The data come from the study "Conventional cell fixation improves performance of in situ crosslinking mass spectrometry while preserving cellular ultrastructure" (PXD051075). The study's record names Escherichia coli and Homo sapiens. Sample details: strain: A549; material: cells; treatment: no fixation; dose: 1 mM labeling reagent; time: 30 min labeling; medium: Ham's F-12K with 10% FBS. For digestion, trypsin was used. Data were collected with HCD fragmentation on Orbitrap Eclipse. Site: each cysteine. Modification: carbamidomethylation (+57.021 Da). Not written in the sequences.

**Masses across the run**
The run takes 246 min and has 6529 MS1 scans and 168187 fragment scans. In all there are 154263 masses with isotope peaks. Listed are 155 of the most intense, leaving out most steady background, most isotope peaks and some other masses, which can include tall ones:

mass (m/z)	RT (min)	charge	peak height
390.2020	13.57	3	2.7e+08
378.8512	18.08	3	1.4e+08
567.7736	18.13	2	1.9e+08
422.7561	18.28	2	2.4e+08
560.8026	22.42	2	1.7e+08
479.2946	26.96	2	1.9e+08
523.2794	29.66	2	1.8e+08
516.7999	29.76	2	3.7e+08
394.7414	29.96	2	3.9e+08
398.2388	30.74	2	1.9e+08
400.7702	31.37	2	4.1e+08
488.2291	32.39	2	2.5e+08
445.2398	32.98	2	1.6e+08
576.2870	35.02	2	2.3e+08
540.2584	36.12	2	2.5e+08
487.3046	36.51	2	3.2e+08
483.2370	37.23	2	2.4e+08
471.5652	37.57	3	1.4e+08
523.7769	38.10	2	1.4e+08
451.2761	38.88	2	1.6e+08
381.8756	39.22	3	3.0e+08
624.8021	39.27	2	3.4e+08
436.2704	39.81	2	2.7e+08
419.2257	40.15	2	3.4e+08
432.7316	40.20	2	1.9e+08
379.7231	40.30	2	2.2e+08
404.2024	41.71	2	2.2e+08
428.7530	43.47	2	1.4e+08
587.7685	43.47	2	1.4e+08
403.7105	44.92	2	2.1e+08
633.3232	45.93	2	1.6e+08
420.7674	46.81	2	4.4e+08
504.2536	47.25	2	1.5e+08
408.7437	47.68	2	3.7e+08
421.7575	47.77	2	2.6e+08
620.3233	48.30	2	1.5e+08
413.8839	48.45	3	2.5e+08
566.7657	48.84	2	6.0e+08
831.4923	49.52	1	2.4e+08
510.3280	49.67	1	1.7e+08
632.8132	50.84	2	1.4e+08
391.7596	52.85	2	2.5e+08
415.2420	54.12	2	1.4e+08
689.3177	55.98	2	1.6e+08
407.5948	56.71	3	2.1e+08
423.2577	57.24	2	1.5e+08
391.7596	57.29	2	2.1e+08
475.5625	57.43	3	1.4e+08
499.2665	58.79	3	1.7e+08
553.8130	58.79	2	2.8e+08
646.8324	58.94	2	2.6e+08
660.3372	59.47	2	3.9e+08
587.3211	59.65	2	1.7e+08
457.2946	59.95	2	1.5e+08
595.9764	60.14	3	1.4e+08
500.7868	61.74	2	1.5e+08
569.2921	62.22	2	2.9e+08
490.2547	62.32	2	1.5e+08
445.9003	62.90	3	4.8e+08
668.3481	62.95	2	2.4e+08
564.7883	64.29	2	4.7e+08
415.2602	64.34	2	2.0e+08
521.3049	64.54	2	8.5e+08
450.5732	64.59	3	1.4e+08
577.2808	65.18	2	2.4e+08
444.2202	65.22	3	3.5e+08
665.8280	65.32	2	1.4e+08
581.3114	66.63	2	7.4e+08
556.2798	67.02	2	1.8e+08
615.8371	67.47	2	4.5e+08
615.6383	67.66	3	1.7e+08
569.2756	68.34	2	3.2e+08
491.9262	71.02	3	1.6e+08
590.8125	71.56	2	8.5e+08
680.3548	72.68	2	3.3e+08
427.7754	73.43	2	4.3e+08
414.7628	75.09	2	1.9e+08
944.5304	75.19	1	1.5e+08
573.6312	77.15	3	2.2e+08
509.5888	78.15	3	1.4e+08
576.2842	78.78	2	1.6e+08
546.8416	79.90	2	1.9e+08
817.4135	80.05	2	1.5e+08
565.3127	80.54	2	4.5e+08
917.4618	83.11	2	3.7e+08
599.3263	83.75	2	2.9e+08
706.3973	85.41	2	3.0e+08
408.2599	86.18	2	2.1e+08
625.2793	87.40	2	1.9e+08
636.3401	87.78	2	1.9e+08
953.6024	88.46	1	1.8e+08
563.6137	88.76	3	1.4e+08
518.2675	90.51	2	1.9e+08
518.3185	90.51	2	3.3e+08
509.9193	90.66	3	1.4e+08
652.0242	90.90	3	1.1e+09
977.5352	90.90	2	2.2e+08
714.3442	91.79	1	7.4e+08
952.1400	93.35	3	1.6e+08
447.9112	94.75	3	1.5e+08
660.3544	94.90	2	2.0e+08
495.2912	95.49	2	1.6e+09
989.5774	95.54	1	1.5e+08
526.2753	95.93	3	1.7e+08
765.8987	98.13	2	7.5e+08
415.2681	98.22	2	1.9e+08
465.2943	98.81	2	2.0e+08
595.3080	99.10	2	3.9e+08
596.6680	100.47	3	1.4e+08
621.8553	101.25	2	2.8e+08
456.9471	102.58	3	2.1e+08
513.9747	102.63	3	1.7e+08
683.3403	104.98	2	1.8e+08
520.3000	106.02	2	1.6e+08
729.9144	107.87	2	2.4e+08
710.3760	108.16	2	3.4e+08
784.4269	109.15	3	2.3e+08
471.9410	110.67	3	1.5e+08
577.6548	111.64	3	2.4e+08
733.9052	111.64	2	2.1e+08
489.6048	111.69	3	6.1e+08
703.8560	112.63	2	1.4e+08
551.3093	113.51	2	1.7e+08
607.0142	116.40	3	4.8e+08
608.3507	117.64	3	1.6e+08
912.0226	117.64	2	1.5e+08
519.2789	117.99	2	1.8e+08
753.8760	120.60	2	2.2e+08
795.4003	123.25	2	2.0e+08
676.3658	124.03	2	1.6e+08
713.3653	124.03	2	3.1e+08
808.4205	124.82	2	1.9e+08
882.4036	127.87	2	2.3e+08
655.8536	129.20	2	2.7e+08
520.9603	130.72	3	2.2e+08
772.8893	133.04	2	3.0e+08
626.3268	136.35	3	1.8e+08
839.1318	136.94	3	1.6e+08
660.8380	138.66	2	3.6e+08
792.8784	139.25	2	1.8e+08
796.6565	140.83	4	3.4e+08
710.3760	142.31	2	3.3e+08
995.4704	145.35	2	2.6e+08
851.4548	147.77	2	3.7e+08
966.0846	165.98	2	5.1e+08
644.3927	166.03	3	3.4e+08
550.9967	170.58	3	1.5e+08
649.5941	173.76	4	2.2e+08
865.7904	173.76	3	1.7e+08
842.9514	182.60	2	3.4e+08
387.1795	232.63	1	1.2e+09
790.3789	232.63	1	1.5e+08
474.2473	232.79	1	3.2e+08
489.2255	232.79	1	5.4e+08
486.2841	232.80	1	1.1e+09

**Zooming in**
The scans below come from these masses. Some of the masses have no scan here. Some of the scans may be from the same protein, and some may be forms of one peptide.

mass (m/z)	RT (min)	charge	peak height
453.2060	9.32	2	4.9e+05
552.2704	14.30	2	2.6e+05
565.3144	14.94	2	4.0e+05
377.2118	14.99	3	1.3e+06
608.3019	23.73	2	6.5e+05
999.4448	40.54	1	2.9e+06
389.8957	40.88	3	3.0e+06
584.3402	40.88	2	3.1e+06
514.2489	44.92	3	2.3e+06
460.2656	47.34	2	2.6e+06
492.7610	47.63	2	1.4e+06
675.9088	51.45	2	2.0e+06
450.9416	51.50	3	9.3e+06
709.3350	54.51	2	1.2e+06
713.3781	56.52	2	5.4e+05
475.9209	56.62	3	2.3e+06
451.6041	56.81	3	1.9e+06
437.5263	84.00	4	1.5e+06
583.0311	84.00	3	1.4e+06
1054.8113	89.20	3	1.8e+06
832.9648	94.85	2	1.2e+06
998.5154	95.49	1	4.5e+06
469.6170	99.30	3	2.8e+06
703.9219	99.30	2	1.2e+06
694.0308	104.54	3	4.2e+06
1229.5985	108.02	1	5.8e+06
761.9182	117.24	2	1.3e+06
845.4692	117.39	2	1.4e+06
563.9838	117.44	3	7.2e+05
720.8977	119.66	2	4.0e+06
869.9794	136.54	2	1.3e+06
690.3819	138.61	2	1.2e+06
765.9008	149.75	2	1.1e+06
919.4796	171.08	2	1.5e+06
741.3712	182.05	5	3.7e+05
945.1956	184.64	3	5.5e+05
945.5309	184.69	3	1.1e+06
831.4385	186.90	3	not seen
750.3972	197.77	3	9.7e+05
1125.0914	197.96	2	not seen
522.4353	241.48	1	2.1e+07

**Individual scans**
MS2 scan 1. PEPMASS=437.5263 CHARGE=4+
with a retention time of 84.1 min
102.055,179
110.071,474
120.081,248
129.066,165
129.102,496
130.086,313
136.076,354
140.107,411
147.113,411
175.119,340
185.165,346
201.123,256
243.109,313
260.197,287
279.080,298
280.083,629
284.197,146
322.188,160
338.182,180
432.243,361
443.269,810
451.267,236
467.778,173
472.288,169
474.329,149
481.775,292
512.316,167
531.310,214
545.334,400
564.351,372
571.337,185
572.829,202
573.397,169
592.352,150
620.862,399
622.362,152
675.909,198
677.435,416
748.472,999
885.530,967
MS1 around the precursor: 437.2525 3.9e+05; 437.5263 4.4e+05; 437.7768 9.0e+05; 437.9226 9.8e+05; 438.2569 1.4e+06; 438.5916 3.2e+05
Matches: {"IVK[+56.0262]ANKLDHVVTIIK": "leaning", "IVKANK[+56.0262]LDHVVTIIK": "doubtful"}
The peaks do not settle the modification site.
Labelled peaks for the leading candidate: 110.071 [immonium H]; 129.102 [y1-18]; 130.086 [y1-17]; 147.113 [y1]; 185.165 [a2]; 260.197 [y2]; 474.329 [y4]; 512.316 [y13^3]; 545.334 [y14^3]; 564.351 [b5-18]; 573.397 [y5]; 675.909 [y12^2]

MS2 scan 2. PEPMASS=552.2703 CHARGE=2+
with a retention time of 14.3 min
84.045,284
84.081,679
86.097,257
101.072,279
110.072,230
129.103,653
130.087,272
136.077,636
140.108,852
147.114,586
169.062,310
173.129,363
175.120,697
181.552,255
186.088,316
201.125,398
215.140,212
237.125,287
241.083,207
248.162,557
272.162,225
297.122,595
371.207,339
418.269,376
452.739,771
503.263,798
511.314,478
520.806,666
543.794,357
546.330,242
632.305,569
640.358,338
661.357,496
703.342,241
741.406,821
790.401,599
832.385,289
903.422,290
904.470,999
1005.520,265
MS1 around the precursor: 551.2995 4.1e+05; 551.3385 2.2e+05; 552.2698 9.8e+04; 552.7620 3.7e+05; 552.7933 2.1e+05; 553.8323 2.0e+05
Matches: {"K[+56.0262]SEAPSGESR": "doubtful"}
Labelled peaks: 84.045 [immonium E-18]; 175.120 [y1]; 272.162 [b2]; 632.305 [y6]; 703.342 [y7]; 832.385 [y8]

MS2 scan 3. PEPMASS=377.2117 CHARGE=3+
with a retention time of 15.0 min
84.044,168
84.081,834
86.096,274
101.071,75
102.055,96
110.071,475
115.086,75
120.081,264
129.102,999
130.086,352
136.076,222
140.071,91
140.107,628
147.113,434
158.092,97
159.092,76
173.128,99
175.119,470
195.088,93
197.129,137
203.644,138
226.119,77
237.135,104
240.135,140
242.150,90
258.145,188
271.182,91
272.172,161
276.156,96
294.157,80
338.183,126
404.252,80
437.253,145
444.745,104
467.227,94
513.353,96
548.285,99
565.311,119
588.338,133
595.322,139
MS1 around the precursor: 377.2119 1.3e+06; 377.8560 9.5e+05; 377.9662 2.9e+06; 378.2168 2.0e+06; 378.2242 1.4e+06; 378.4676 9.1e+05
Matches: {"QLEKNQLEK": "fairly confident"}
Labelled peaks: 84.044 [immonium E-18]; 84.081 [immonium K-17]; 86.096 [immonium L/I]; 101.071 [a1]; 102.055 [immonium E]; 129.102 [y1-18]; 130.086 [y1-17]; 147.113 [y1]; 242.150 [b2]; 258.145 [y2-18]; 276.156 [y2]; 444.745 [y7^2]; 565.311 [precursor^2]; 595.322 [b5-18]

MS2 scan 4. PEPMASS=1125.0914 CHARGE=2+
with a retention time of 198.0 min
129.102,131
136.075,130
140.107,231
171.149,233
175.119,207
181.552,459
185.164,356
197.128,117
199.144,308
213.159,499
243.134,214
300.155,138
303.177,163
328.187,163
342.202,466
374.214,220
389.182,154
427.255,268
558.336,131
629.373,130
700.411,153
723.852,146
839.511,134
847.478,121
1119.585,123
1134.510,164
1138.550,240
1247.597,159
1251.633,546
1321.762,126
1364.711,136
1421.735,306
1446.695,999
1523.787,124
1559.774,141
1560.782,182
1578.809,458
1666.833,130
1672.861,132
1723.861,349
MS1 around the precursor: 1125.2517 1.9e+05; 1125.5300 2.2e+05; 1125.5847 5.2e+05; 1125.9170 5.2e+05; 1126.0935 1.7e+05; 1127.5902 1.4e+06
Matches: {"VVLDVGSGTGILCMFAAK[+56.0262]AGAR": "fairly confident"}
Labelled peaks: 171.149 [a2]; 175.119 [y1]; 199.144 [b2]; 303.177 [y3]; 328.187 [internal VLD]; 374.214 [y4]; 427.255 [b4]; 558.336 [y5]; 629.373 [y6]; 700.411 [y7]; 847.478 [y8]; 1138.550 [y10]; 1251.633 [y11]; 1364.711 [y12]; 1421.735 [y13]; 1666.833 [y16]; 1723.861 [y17]

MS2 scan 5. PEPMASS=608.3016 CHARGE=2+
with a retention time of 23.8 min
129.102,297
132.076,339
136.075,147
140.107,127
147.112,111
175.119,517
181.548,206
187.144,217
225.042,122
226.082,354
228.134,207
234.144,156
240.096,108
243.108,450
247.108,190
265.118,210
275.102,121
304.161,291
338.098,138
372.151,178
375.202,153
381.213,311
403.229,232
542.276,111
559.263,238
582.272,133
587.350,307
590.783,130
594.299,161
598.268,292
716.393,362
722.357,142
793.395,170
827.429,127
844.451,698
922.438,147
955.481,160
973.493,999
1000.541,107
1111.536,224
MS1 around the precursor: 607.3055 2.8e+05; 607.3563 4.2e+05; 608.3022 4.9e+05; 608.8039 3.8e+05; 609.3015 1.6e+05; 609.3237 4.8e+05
Matches: {"NQEQEK[+56.0262]VER": "fairly confident"}
Labelled peaks: 175.119 [y1]; 226.082 [b2-17]; 243.108 [b2]; 304.161 [y2]; 372.151 [b3]; 403.229 [y3]; 542.276 [y8-18^2]; 587.350 [y4]; 716.393 [y5]; 827.429 [y6-17]; 844.451 [y6]; 955.481 [y7-18]; 973.493 [y7]

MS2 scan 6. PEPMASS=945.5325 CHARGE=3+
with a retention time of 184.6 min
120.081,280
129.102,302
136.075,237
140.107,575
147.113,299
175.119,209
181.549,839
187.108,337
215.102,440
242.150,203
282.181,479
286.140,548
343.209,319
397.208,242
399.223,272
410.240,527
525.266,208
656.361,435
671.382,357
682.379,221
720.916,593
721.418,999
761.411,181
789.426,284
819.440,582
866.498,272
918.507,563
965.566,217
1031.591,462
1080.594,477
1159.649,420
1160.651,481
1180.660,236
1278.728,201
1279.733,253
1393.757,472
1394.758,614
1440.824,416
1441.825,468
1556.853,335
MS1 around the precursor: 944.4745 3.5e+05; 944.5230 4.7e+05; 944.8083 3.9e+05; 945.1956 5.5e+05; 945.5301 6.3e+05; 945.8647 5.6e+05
Matches: {"DVAIKEPLVDVVDPK[+56.0262]QLVTNACLIK isolated at M+1": "fairly confident"}
Labelled peaks: 129.102 [y1-18]; 147.113 [y1]; 187.108 [a2]; 215.102 [b2]; 242.150 [internal QL]; 282.181 [internal PK[+56.0262]]; 286.140 [b3]; 397.208 [internal DPK[+56.0262]]; 399.223 [b4]; 410.240 [internal PK[+56.0262]Q]; 525.266 [internal DPK[+56.0262]Q]; 656.361 [b6]; 720.916 [y12^2]; 721.418 [y12^2 iso1]; 819.440 [y7]; 866.498 [b8]; 918.507 [y8]; 965.566 [b9]; 1031.591 [y9]; 1080.594 [b10]; 1159.649 [y10]; 1160.651 [y10 iso1]; 1278.728 [b12]; 1279.733 [b12 iso1]; 1393.757 [b13]; 1394.758 [b13 iso1]; 1440.824 [y12]; 1441.825 [y12 iso1]

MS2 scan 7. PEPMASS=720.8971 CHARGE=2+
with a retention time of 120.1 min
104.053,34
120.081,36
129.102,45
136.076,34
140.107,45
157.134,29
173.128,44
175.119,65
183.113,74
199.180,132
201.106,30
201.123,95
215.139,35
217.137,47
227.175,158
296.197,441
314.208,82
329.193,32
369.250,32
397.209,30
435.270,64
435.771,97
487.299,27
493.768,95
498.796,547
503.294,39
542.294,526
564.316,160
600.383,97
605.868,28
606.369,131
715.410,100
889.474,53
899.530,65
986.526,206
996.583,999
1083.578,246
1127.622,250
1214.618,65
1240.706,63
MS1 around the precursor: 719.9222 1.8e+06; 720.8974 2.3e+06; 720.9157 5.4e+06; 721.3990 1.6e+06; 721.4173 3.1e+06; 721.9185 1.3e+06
Matches: {"IIMPPSALDQLSR": "confident"}
Labelled peaks: 104.053 [immonium M]; 175.119 [y1]; 199.180 [a2]; 227.175 [b2]; 493.768 [y9^2]; 503.294 [y4]; 542.294 [y10^2]; 889.474 [y8]; 986.526 [y9]; 1083.578 [y10]; 1214.618 [y11]

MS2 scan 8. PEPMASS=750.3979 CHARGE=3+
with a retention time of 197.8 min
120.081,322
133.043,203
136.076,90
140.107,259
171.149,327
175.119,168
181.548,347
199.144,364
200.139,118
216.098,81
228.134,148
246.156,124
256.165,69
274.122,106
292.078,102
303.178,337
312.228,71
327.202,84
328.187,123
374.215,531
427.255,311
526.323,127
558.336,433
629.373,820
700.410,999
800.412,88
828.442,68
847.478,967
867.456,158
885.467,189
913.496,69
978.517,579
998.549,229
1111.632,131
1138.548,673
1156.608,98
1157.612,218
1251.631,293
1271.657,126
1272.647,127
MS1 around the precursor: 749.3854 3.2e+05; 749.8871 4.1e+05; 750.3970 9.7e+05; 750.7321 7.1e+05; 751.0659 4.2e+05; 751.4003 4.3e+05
Same neutral mass as scan 4, in a different charge state and at about the same time. Shared peaks include that scan's y3, y4, y5, y6, y7, y8, y10 and y11.
Matches: {"VVLDVGSGTGILCMFAAK[+56.0262]AGAR": "fairly confident"}
Labelled peaks: 120.081 [immonium F]; 133.043 [immonium C(cam)]; 171.149 [a2]; 175.119 [y1]; 199.144 [b2]; 216.098 [internal GTG]; 246.156 [y2]; 256.165 [internal AK[+56.0262]]; 274.122 [internal LC]; 292.078 [internal CM]; 303.178 [y3]; 312.228 [b3]; 327.202 [internal AAK[+56.0262]]; 328.187 [internal VLD]; 374.215 [y4]; 427.255 [b4]; 526.323 [b5]; 558.336 [y5]; 629.373 [y6]; 700.410 [y7]; 828.442 [b9]; 847.478 [y8]; 867.456 [b10-18]; 885.467 [b10]; 978.517 [y9]; 998.549 [b11]; 1111.632 [b12]; 1138.548 [y10]; 1251.631 [y11]; 1271.657 [b13]

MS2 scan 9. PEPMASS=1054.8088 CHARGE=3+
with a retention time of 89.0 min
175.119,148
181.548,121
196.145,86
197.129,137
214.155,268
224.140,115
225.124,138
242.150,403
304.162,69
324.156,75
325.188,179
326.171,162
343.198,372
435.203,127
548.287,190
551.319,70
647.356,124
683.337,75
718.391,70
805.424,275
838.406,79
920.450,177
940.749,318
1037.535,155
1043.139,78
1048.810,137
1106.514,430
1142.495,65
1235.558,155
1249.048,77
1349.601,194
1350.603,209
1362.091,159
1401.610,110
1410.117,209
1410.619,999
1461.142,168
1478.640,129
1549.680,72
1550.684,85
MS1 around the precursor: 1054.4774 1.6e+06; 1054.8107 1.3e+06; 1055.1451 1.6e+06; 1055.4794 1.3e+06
Matches: {"QLTPPEGSSKSEQ[+0.9840]DQAENEGEDSAVLMER": "tentative", "QLTPPEGSSKSEQDQ[+0.9840]AENEGEDSAVLMER": "doubtful", "QLTPPEGSSKSEQDQAENEGEDSAVLMER isolated at M+1": "doubtful"}
Labelled peaks for the leading candidate: 175.119 [y1]; 214.155 [a2]; 224.140 [b2-18]; 225.124 [b2-17]; 242.150 [b2]; 304.162 [y2]; 324.156 [internal PPE]; 325.188 [b3-18]; 326.171 [b3-17]; 343.198 [b3]; 435.203 [y3]; 548.287 [y4]; 647.356 [y5]; 718.391 [y6]; 805.424 [y7]; 920.450 [y8]; 940.749 [y26^3]; 1048.810 [precursor-18^3]; 1106.514 [y10]; 1235.558 [y11]; 1249.048 [y23^2]; 1349.601 [y12]; 1350.603 [y12 iso1]; 1362.091 [y25^2]; 1401.610 [y26-18^2]; 1410.619 [y26^2]; 1461.142 [y27^2]; 1478.640 [y13]; 1549.680 [y14]; 1550.684 [y14 iso1]

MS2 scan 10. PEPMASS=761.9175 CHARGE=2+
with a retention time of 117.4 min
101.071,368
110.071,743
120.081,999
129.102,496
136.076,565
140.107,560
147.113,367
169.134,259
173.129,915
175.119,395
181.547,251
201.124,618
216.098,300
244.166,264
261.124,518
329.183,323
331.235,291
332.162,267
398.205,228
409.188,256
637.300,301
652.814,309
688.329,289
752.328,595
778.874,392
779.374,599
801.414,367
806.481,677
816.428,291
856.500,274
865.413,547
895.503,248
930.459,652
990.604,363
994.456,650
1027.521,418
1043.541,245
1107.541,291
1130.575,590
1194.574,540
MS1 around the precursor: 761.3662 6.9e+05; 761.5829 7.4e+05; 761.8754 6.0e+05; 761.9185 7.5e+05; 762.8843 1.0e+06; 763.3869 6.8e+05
Matches: {"TGTCLK[+56.0262]SFIQK[+56.0262]K": "tentative"}
Labelled peaks: 101.071 [immonium Q]; 120.081 [immonium F]; 129.102 [y1-18]; 147.113 [y1]; 331.235 [y2]; 806.481 [y6]; 990.604 [y7]

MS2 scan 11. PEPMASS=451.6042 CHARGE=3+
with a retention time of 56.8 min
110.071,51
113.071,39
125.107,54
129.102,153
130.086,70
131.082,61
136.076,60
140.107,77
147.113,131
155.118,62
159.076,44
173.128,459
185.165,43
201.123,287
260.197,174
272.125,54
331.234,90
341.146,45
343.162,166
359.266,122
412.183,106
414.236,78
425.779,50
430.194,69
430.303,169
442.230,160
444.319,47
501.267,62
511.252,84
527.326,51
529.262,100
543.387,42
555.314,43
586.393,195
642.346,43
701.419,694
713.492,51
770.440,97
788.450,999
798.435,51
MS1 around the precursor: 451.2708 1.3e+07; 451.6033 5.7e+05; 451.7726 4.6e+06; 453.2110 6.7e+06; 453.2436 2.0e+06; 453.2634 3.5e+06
Matches: {"GTEITHAVVIK[+56.0262]K isolated at M+1": "tentative"}
Labelled peaks: 110.071 [immonium H]; 129.102 [y1-18]; 130.086 [y1-17]; 131.082 [a2]; 147.113 [y1]; 159.076 [b2]; 331.234 [y2]; 425.779 [y7^2]; 444.319 [y3]; 543.387 [y4]; 713.492 [y6]

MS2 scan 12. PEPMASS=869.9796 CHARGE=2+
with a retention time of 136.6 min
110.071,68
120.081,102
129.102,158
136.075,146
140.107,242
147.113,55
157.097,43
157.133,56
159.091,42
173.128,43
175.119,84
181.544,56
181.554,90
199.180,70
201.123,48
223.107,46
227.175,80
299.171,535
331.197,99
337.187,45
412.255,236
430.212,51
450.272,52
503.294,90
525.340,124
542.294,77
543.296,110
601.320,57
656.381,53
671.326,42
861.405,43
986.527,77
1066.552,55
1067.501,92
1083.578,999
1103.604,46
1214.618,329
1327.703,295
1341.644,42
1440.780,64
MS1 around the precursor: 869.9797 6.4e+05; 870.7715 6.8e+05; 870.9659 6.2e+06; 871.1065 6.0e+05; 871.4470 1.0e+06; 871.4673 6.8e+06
Matches: {"GGK[+56.0262]IIMPPSALDQLSR": "tentative"}
Labelled peaks: 173.128 [internal LS-28]; 175.119 [y1]; 199.180 [internal II-28]; 201.123 [internal LS]; 227.175 [internal II]; 299.171 [b3]; 412.255 [b4]; 503.294 [y4]; 525.340 [b5]; 542.294 [y10^2]; 656.381 [b6]; 986.527 [y9]; 1066.552 [y10-17]; 1083.578 [y10]; 1214.618 [y11]; 1327.703 [y12]; 1440.780 [y13]

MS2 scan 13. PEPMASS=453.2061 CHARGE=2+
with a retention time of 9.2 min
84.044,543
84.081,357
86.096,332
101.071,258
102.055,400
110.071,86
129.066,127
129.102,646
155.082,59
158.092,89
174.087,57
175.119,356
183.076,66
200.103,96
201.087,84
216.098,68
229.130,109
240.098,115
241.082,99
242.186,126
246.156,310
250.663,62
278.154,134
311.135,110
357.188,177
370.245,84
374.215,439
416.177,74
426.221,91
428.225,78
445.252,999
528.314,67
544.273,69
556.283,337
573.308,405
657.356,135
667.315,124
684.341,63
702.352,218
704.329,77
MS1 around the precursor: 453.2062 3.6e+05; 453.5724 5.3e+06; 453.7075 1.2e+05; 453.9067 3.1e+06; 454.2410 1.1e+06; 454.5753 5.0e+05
Matches: {"NSMFHNR": "fairly confident"}
Labelled peaks: 110.071 [immonium H]; 158.092 [y1-17]; 174.087 [a2]; 175.119 [y1]; 426.221 [y3]; 704.329 [y5]
Probably co-isolated: LKQSAEEQAQAR (3+), giving 242.186 [b2]; 246.156 [y2]; 370.245 [b3]; 374.215 [y3]; 445.252 [y4]; 528.314 [b5]; 573.308 [y5]; 657.356 [b6]; 702.352 [y6]

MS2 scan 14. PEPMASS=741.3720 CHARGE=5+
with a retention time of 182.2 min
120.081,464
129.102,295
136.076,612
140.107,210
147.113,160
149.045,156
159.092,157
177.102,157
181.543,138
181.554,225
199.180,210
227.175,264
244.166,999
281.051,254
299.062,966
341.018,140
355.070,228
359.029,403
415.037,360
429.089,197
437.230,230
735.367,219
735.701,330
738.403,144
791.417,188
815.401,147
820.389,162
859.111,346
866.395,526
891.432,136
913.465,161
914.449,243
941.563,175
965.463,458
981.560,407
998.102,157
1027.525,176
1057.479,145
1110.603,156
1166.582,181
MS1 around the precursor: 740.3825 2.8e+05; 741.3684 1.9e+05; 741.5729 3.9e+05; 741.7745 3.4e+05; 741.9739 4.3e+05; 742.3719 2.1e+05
Matches: {"IHWWENVYGFDMSCIKDVAIKEPLVDVVDPK": "fairly confident"}
Labelled peaks: 120.081 [immonium F]; 129.102 [y1-18]; 136.076 [immonium Y]; 147.113 [y1]; 159.092 [immonium W]; 244.166 [y2]; 437.230 [b3]; 859.111 [y23^3]; 866.395 [b6]; 913.465 [y24^3]; 965.463 [b7]; 981.560 [y9]; 1027.525 [y27^3]; 1110.603 [y10]

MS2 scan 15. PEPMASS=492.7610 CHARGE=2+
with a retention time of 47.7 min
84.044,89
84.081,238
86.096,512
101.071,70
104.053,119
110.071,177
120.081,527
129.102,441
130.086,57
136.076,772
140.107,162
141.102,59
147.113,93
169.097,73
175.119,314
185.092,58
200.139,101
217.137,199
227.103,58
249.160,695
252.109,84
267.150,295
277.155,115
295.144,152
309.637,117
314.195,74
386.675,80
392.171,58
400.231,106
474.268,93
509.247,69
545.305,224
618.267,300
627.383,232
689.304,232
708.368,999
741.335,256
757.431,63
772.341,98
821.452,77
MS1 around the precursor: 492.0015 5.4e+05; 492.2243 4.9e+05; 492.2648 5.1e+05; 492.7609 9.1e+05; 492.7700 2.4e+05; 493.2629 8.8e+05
Matches: {"YIYAK[+56.0262]DR": "fairly confident"}
Labelled peaks: 86.096 [immonium L/I]; 136.076 [immonium Y]; 175.119 [y1]; 249.160 [a2]; 277.155 [b2]; 474.268 [y3]; 545.305 [y4]; 708.368 [y5]; 821.452 [y6]

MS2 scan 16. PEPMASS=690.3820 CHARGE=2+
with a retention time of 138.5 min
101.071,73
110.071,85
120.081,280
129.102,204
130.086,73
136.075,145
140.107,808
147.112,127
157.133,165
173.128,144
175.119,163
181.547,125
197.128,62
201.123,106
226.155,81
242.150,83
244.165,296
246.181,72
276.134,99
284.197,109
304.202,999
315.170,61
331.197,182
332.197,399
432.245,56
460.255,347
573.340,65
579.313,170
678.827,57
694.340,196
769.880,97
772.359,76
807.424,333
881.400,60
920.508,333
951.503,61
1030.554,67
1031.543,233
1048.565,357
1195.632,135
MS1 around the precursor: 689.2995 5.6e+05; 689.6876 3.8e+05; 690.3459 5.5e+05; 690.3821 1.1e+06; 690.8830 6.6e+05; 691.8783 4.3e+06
Matches: {"K[+56.0262]FQILDFTSPK": "fairly confident"}
Labelled peaks: 101.071 [immonium Q]; 120.081 [immonium F]; 129.102 [y1-18]; 130.086 [y1-17]; 147.112 [y1]; 157.133 [a1]; 226.155 [y2-18]; 242.150 [internal QI]; 244.165 [y2]; 276.134 [internal FQ]; 304.202 [a2]; 315.170 [b2-17]; 331.197 [y3]; 332.197 [b2]; 432.245 [y4]; 460.255 [b3]; 573.340 [b4]; 579.313 [y5]; 694.340 [y6]; 807.424 [y7]; 920.508 [y8]; 1030.554 [y9-18]; 1048.565 [y9]; 1195.632 [y10]

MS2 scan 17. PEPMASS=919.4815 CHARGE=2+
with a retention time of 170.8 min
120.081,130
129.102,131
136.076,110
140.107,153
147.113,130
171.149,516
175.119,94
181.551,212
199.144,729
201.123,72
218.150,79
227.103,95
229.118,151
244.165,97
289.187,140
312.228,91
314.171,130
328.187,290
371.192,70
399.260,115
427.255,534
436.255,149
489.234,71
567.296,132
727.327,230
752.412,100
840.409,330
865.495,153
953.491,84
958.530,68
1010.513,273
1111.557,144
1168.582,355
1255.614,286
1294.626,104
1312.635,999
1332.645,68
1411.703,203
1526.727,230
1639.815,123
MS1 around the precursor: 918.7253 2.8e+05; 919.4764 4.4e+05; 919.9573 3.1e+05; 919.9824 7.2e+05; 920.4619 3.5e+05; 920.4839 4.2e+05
Compared with scan 4, this peptide measures about 411.22 Da lighter. Recurring here: scan 4's b2 and b4. Moved by the same mass: scan 4's y5 to 147.113 (y1 here), y6 to 218.150 (y2 here), y7 to 289.187 (y3 here), y8 to 436.255 (y4 here), y10 to 727.327 (y6 here).
Matches: {"VVLDVGSGTGILCMFAAK": "confident"}
Labelled peaks: 120.081 [immonium F]; 129.102 [y1-18]; 147.113 [y1]; 171.149 [a2]; 199.144 [b2]; 201.123 [y2-17]; 218.150 [y2]; 229.118 [internal LD]; 289.187 [y3]; 312.228 [b3]; 328.187 [internal VLD]; 399.260 [a4]; 427.255 [b4]; 436.255 [y4]; 567.296 [y5]; 727.327 [y6]; 840.409 [y7]; 953.491 [y8]; 1010.513 [y9]; 1111.557 [y10]; 1168.582 [y11]; 1255.614 [y12]; 1294.626 [y13-18]; 1312.635 [y13]; 1411.703 [y14]; 1526.727 [y15]; 1639.815 [y16]

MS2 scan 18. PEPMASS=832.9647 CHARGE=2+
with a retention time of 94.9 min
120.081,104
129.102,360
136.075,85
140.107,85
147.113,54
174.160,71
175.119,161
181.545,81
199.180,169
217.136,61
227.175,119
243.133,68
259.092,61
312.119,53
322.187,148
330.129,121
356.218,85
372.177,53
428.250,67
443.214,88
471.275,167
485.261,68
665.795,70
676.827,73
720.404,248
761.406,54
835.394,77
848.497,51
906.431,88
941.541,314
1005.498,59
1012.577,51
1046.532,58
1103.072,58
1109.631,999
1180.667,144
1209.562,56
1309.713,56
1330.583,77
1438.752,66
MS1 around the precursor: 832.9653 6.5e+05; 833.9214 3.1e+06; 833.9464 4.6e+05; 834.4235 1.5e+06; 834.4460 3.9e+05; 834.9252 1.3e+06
Matches: {"IIEEAPAPGIK[+56.0262]SEVR": "fairly confident"}
Labelled peaks: 175.119 [y1]; 199.180 [a2]; 227.175 [b2]; 243.133 [internal IE]; 259.092 [internal EE]; 312.119 [internal EEA-18]; 330.129 [internal EEA]; 356.218 [b3]; 372.177 [internal IEE]; 443.214 [internal IEEA]; 471.275 [y8^2]; 485.261 [b4]; 941.541 [y8]; 1012.577 [y9]; 1109.631 [y10]; 1180.667 [y11]; 1309.713 [y12]; 1438.752 [y13]

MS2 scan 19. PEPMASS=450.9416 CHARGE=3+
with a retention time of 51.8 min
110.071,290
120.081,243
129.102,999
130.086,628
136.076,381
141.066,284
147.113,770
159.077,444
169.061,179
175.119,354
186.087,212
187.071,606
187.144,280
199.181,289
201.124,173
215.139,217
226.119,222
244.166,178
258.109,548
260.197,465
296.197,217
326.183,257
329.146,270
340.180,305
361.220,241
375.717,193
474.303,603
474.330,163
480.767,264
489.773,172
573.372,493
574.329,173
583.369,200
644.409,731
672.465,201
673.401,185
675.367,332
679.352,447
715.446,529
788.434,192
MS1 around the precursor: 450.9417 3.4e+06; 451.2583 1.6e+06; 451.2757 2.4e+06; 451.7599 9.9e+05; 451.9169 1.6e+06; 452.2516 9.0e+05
Matches: {"ANKLDHVVTIIK": "confident"}
Labelled peaks: 110.071 [immonium H]; 129.102 [y1-18]; 130.086 [y1-17]; 147.113 [y1]; 169.061 [b2-17]; 186.087 [b2]; 187.144 [y3^2]; 260.197 [y2]; 340.180 [b6^2]; 474.330 [y4]; 480.767 [b9-18^2]; 489.773 [b9^2]; 583.369 [y10^2]; 672.465 [y6]; 679.352 [b6]
Probably co-isolated: DAAAVLVSR (2+), giving 175.119 [y1]; 187.071 [b2]; 258.109 [b3]; 329.146 [b4]; 361.220 [y3]; 474.303 [y4]; 573.372 [y5]; 644.409 [y6]; 715.446 [y7]

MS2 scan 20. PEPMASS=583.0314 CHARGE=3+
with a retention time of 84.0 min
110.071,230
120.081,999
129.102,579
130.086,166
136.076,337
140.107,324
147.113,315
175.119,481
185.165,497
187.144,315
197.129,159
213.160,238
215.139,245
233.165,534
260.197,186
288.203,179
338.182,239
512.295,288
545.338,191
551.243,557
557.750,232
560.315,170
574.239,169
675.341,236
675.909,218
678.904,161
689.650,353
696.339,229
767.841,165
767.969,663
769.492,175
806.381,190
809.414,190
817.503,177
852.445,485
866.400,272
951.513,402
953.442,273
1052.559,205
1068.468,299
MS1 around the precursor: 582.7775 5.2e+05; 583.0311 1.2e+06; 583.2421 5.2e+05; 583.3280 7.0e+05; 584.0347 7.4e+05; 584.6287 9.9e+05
Matches: {"IVK[+56.0262]ANKLDHVVTIIK": "tentative"}
Labelled peaks: 110.071 [immonium H]; 129.102 [y1-18]; 130.086 [y1-17]; 147.113 [y1]; 185.165 [a2]; 187.144 [y3^2]; 213.160 [b2]; 260.197 [y2]; 545.338 [y14^3]; 675.909 [y12^2]; 678.904 [b12-18^2]; 767.969 [y13^2]; 817.503 [y14^2]

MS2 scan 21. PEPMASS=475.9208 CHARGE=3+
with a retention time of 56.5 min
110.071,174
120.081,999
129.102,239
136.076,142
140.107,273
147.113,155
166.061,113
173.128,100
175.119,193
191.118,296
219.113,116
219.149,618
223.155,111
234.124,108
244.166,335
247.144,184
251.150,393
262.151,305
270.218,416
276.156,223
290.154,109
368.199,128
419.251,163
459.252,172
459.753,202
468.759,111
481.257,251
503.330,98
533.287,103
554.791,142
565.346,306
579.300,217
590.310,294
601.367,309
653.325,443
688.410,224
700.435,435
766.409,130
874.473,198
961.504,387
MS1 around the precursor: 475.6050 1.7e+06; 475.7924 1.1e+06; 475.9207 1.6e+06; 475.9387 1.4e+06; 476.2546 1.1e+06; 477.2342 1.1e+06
Matches: {"FVAFSGEGQSLRK": "confident"}
Labelled peaks: 120.081 [immonium F]; 129.102 [y1-18]; 147.113 [y1]; 219.149 [a2]; 247.144 [b2]; 481.257 [y9^2]; 503.330 [y4]; 554.791 [y10^2]; 590.310 [y11^2]; 688.410 [y6]; 874.473 [y8]; 961.504 [y9]

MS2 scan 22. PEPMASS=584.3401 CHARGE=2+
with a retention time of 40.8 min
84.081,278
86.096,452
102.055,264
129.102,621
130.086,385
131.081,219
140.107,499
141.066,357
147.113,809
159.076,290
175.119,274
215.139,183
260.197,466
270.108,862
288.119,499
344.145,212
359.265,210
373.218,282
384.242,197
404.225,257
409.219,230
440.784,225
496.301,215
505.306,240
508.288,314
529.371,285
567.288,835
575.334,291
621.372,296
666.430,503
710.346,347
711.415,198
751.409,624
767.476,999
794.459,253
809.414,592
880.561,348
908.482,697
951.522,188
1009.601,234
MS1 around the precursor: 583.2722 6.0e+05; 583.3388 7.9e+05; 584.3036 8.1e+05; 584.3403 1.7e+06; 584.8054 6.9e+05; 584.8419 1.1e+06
Matches: {"GTEITHAVVIK": "confident"}
Labelled peaks: 84.081 [immonium K-17]; 86.096 [immonium L/I]; 102.055 [immonium E]; 129.102 [y1-18]; 130.086 [y1-17]; 131.081 [a2]; 141.066 [b2-18]; 147.113 [y1]; 159.076 [b2]; 215.139 [internal IT]; 260.197 [y2]; 270.108 [b3-18]; 288.119 [b3]; 359.265 [y3]; 384.242 [y7^2]; 409.219 [internal THAV]; 440.784 [y8^2]; 496.301 [y9-18^2]; 505.306 [y9^2]; 529.371 [y5]; 575.334 [precursor-18^2]; 666.430 [y6]; 710.346 [b7]; 767.476 [y7]; 809.414 [b8]; 880.561 [y8]; 908.482 [b9]; 1009.601 [y9]

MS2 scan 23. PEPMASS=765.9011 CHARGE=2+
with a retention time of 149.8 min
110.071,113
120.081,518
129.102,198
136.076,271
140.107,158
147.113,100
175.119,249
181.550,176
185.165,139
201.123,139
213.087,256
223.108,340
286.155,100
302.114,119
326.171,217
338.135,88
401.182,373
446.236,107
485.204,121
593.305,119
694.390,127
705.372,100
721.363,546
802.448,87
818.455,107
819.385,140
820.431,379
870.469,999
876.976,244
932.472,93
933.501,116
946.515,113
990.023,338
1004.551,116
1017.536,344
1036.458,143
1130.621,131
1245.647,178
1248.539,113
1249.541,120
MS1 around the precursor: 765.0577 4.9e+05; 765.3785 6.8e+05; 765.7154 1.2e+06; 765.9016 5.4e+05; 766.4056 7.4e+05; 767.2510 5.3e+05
Matches: {"VWDLFPEADK[+56.0262]VR": "tentative"}
Labelled peaks: 120.081 [immonium F]; 175.119 [y1]; 286.155 [b2]; 401.182 [b3]; 870.469 [y7]; 1017.536 [y8]; 1130.621 [y9]; 1245.647 [y10]

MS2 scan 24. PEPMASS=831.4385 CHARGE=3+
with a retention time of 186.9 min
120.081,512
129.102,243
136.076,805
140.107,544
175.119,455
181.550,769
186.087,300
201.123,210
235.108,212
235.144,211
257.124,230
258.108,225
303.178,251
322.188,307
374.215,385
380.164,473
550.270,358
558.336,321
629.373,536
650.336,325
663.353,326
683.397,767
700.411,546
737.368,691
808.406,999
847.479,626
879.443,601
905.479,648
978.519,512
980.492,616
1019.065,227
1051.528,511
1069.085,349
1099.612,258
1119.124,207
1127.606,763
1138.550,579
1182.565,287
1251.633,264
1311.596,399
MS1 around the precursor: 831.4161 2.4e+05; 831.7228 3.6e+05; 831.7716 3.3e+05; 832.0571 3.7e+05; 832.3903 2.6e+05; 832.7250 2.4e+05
Matches: {"DKVVLDVGSGTGILCMFAAK[+56.0262]AGAR": "tentative"}
Labelled peaks: 120.081 [immonium F]; 175.119 [y1]; 303.178 [y3]; 374.215 [y4]; 558.336 [y5]; 629.373 [y6]; 700.411 [y7]; 847.479 [y8]; 978.519 [y9]; 1051.528 [b20-17^2]; 1138.550 [y10]; 1251.633 [y11]

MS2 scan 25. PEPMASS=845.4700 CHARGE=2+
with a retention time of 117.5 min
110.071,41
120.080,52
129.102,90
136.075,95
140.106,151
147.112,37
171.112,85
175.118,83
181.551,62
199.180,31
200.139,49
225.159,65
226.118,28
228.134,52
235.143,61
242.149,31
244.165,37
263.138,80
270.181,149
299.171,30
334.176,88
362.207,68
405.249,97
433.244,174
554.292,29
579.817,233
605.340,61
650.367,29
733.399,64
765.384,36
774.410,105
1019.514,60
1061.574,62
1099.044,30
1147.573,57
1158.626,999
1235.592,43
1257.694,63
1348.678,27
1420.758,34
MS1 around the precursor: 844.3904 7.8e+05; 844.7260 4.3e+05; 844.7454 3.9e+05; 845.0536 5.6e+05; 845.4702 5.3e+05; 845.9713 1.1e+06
Matches: {"VAVYVPGSK[+56.0262]GAPSFVR": "fairly confident"}
Labelled peaks: 120.080 [immonium F]; 136.075 [immonium Y]; 171.112 [b2]; 175.118 [y1]; 226.118 [internal GAP]; 235.143 [internal VY-28]; 242.149 [internal K[+56.0262]G]; 263.138 [internal VY]; 270.181 [b3]; 334.176 [internal AVY]; 362.207 [internal VYV]; 405.249 [a4]; 433.244 [b4]; 554.292 [internal PGSK[+56.0262]GA]; 579.817 [y11^2]; 605.340 [y5]; 733.399 [y7]; 1061.574 [y10]; 1158.626 [y11]; 1257.694 [y12]; 1420.758 [y13]

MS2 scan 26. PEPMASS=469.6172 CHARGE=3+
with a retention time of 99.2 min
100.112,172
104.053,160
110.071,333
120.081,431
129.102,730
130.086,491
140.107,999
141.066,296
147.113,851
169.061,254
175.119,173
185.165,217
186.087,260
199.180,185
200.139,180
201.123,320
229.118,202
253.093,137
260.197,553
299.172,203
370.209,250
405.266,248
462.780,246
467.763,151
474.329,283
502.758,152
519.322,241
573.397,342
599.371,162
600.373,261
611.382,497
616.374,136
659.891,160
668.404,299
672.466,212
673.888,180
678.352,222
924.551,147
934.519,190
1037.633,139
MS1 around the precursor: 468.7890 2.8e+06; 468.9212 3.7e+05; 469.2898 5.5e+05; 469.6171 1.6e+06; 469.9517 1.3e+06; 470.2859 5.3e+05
Compared with scan 19, this peptide measures about 56.03 Da heavier. Shared peaks include scan 19's b2, y1, y2, y4 and y6. Shifted by that mass, divided by the ion's charge: scan 19's y10^2 to 611.382.
Matches: {"ANK[+56.0262]LDHVVTIIK": "fairly confident"}
Labelled peaks: 110.071 [immonium H]; 129.102 [y1-18]; 130.086 [y1-17]; 147.113 [y1]; 169.061 [b2-17]; 186.087 [b2]; 201.123 [internal VT]; 229.118 [internal LD]; 253.093 [internal DH]; 260.197 [y2]; 299.172 [internal NK[+56.0262]]; 370.209 [b3]; 405.266 [y7^2]; 462.780 [y8^2]; 474.329 [y4]; 519.322 [y9^2]; 573.397 [y5]; 611.382 [y10^2]; 659.891 [y11-17^2]; 668.404 [y11^2]; 672.466 [y6]; 924.551 [y8]; 1037.633 [y9]

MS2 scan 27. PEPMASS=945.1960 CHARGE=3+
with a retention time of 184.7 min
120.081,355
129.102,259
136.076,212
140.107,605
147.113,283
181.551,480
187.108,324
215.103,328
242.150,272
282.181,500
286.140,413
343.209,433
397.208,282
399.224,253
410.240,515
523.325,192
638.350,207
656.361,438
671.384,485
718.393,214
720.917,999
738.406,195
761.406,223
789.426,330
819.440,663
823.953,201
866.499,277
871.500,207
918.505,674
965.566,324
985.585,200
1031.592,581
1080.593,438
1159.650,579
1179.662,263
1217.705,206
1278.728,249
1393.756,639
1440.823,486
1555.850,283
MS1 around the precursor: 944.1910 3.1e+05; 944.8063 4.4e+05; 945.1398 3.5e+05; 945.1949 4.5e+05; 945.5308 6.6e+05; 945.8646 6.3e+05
Matches: {"DVAIKEPLVDVVDPK[+56.0262]QLVTNACLIK": "fairly confident"}
Labelled peaks: 129.102 [y1-18]; 147.113 [y1]; 187.108 [a2]; 215.103 [b2]; 242.150 [internal QL]; 282.181 [internal PK[+56.0262]]; 286.140 [b3]; 397.208 [internal DPK[+56.0262]]; 399.224 [b4]; 410.240 [internal PK[+56.0262]Q]; 523.325 [internal PK[+56.0262]QL]; 638.350 [b6-18]; 656.361 [b6]; 718.393 [y6]; 720.917 [y12^2]; 819.440 [y7]; 866.499 [b8]; 918.505 [y8]; 965.566 [b9]; 1031.592 [y9]; 1080.593 [b10]; 1159.650 [y10]; 1179.662 [b11]; 1278.728 [b12]; 1393.756 [b13]; 1440.823 [y12]; 1555.850 [y13]

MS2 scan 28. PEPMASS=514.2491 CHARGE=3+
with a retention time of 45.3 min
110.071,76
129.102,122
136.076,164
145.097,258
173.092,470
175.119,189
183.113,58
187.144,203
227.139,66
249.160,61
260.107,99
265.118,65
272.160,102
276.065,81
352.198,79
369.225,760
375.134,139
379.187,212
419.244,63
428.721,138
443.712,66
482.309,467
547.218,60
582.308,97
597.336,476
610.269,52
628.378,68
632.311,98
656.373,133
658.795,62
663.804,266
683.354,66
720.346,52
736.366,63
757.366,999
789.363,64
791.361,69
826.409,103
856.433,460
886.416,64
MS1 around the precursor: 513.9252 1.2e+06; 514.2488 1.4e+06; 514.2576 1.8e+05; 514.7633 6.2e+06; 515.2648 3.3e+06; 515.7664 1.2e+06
Matches: {"TLTYRN[+0.9840]SMFHNR": "tentative", "TLTYRNSMFHN[+0.9840]R": "doubtful"}
The peaks do not settle the modification site.
Labelled peaks for the leading candidate: 110.071 [immonium H]; 136.076 [immonium Y]; 175.119 [y1]; 187.144 [a2]; 663.804 [y10^2]; 720.346 [y11^2]; 791.361 [y6]

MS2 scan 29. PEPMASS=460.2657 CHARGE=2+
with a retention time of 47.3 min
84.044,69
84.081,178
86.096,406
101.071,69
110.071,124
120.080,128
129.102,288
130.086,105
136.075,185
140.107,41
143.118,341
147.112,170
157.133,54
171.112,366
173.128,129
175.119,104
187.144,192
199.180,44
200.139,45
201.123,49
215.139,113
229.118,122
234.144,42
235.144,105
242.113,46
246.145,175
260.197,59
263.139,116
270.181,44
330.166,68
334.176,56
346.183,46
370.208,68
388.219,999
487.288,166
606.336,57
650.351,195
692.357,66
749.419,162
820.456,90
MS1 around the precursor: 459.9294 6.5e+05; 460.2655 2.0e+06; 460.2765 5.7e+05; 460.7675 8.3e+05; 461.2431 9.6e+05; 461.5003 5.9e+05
Compared with scan 25, this peptide measures about 770.41 Da lighter. Recurring here: that scan's b2 and b3. Shifted by that mass: that scan's y11 to 388.219 (y4 here), y12 to 487.288 (y5 here), y13 to 650.351 (y6 here).
Matches: {"VAVYVPGSK": "confident"}
Labelled peaks: 84.081 [immonium K-17]; 129.102 [y1-18]; 130.086 [y1-17]; 136.075 [immonium Y]; 143.118 [a2]; 147.112 [y1]; 171.112 [b2]; 234.144 [y2]; 235.144 [y5-18^2]; 242.113 [internal PGS]; 263.139 [internal VY]; 270.181 [b3]; 334.176 [internal AVY]; 370.208 [y4-18]; 388.219 [y4]; 487.288 [y5]; 650.351 [y6]; 749.419 [y7]; 820.456 [y8]

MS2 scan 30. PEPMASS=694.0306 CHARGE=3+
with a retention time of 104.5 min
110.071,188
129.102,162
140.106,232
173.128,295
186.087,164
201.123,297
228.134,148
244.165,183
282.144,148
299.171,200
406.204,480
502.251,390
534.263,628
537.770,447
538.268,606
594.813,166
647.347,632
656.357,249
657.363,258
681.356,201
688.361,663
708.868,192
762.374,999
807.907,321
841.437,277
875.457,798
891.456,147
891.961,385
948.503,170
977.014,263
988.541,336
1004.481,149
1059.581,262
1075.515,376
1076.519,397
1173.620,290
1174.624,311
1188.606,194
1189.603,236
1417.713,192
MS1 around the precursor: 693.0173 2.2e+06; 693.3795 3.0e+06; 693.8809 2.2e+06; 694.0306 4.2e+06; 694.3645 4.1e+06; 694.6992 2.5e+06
Matches: {"QGLTK[+56.0262]DAHNALLDIQSSGR": "fairly confident"}
Labelled peaks: 110.071 [immonium H]; 186.087 [b2]; 282.144 [b3-17]; 299.171 [b3]; 406.204 [y4]; 502.251 [b9-18^2]; 534.263 [y5]; 537.770 [b10-18^2]; 647.347 [y6]; 681.356 [b6-18]; 688.361 [precursor-17^3]; 762.374 [y7]; 875.457 [y8]; 891.456 [y16^2]; 988.541 [y9]; 1004.481 [b9-17]; 1059.581 [y10]; 1075.515 [b10-17]; 1076.519 [b10-17 iso1]; 1173.620 [y11]; 1174.624 [y11 iso1]; 1188.606 [b11-17]; 1189.603 [b11-17 iso1]

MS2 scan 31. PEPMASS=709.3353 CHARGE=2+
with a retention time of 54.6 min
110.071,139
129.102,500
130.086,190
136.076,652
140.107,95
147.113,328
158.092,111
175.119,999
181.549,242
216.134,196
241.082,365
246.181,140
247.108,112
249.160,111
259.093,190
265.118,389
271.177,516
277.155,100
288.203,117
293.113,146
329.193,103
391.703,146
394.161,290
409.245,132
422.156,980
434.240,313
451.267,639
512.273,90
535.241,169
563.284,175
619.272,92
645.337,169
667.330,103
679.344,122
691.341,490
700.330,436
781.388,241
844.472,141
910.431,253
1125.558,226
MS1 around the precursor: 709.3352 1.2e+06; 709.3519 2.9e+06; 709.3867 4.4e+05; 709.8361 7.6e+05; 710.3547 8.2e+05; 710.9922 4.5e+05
Matches: {"EYSKEGWEYVK": "confident"}
Labelled peaks: 129.102 [y1-18]; 130.086 [y1-17]; 136.076 [immonium Y]; 147.113 [y1]; 246.181 [y2]; 265.118 [a2]; 293.113 [b2]; 409.245 [y3]; 563.284 [y9^2]; 619.272 [b5-18]; 700.330 [precursor-18^2]; 781.388 [y6]; 910.431 [y7]; 1125.558 [y9]

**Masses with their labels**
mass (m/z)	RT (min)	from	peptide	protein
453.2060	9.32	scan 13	NSMFHNR	PRMT1
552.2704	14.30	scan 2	K[+56.0262]SEAPSGESR (only a guess)	EIF3C (or a close relative), if the peptide is right
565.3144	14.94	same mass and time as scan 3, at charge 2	QLEKNQLEK	EIF2A
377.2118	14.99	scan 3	QLEKNQLEK	EIF2A
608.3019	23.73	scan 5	NQEQEK[+56.0262]VER	EIF3C (or a close relative)
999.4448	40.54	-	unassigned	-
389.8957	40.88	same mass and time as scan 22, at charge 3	GTEITHAVVIK	EIF3C (or a close relative)
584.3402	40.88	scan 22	GTEITHAVVIK	EIF3C (or a close relative)
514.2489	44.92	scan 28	TLTYRN[+0.9840]SMFHNR (uncertain)	PRMT1, if the peptide is right
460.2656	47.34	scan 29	VAVYVPGSK	EIF2A
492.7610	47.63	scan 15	YIYAK[+56.0262]DR	EIF3C (or a close relative)
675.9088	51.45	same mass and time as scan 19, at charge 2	ANKLDHVVTIIK	PRMT1
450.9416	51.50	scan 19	ANKLDHVVTIIK	PRMT1
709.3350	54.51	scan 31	EYSKEGWEYVK	MICOS13
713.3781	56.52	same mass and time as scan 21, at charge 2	FVAFSGEGQSLRK	UFD1
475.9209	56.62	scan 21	FVAFSGEGQSLRK	UFD1
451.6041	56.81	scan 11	GTEITHAVVIK[+56.0262]K isolated at M+1 (only a guess)	EIF3C (or a close relative), if the peptide is right
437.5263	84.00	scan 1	IVK[+56.0262]ANKLDHVVTIIK (site uncertain)	PRMT1
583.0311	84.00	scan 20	IVK[+56.0262]ANKLDHVVTIIK (only a guess)	PRMT1, if the peptide is right
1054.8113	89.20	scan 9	QLTPPEGSSKSEQ[+0.9840]DQAENEGEDSAVLMER (modification uncertain)	EIF3C (or a close relative)
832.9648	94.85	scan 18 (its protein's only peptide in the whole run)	IIEEAPAPGIK[+56.0262]SEVR	MCCC1 (rests on one peptide)
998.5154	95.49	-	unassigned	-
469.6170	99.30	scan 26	ANK[+56.0262]LDHVVTIIK	PRMT1
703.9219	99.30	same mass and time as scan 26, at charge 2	ANK[+56.0262]LDHVVTIIK	PRMT1
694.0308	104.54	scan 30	QGLTK[+56.0262]DAHNALLDIQSSGR	EIF3C (or a close relative)
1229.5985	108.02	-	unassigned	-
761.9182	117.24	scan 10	TGTCLK[+56.0262]SFIQK[+56.0262]K (only a guess)	EIF2A, if the peptide is right
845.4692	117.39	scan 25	VAVYVPGSK[+56.0262]GAPSFVR	EIF2A
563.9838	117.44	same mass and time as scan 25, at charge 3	VAVYVPGSK[+56.0262]GAPSFVR	EIF2A
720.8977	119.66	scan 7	IIMPPSALDQLSR	UFD1
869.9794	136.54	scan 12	GGK[+56.0262]IIMPPSALDQLSR (only a guess)	UFD1, if the peptide is right
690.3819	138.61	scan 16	K[+56.0262]FQILDFTSPK	MRPL1
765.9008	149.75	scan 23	VWDLFPEADK[+56.0262]VR (only a guess)	EIF3C (or a close relative), if the peptide is right
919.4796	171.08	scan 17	VVLDVGSGTGILCMFAAK	PRMT1
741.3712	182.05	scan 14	IHWWENVYGFDMSCIKDVAIKEPLVDVVDPK	PRMT1
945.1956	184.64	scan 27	DVAIKEPLVDVVDPK[+56.0262]QLVTNACLIK	PRMT1
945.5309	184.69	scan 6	DVAIKEPLVDVVDPK[+56.0262]QLVTNACLIK isolated at M+1	PRMT1
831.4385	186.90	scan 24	DKVVLDVGSGTGILCMFAAK[+56.0262]AGAR (only a guess)	PRMT1, if the peptide is right
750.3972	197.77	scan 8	VVLDVGSGTGILCMFAAK[+56.0262]AGAR	PRMT1
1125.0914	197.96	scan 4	VVLDVGSGTGILCMFAAK[+56.0262]AGAR	PRMT1
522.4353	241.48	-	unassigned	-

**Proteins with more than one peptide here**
- Scans 1, 4, 6, 8, 13, 14, 17, 19, 26 and 27: 7 peptides of Protein arginine N-methyltransferase 1 (PRMT1, Q99873). These scans cover residues 78-84, 91-112, 129-143 and 213-253 of its 371 residues. Scans 20, 24 and 28 may belong here too.
- Scans 3, 25 and 29: 3 peptides of Eukaryotic translation initiation factor 2A (EIF2A, Q9BY44). These scans cover residues 184-199 and 559-567 of its 585 residues. Scan 10 may belong here too.
- Scans 5, 9, 15, 22 and 30: 5 peptides of Eukaryotic translation initiation factor 3 subunit C (EIF3C, Q99613). These scans cover residues 321-331, 522-550, 554-560, 623-641 and 659-667 of its 913 residues. Each could also come from a close relative. Scans 2, 11 and 23 may belong here too.
- Scans 7 and 21: 2 peptides of Ubiquitin recognition factor in ER-associated degradation protein 1 (UFD1, Q92890). These scans cover residues 46-58 and 290-302 of its 307 residues. Scan 12 may belong here too.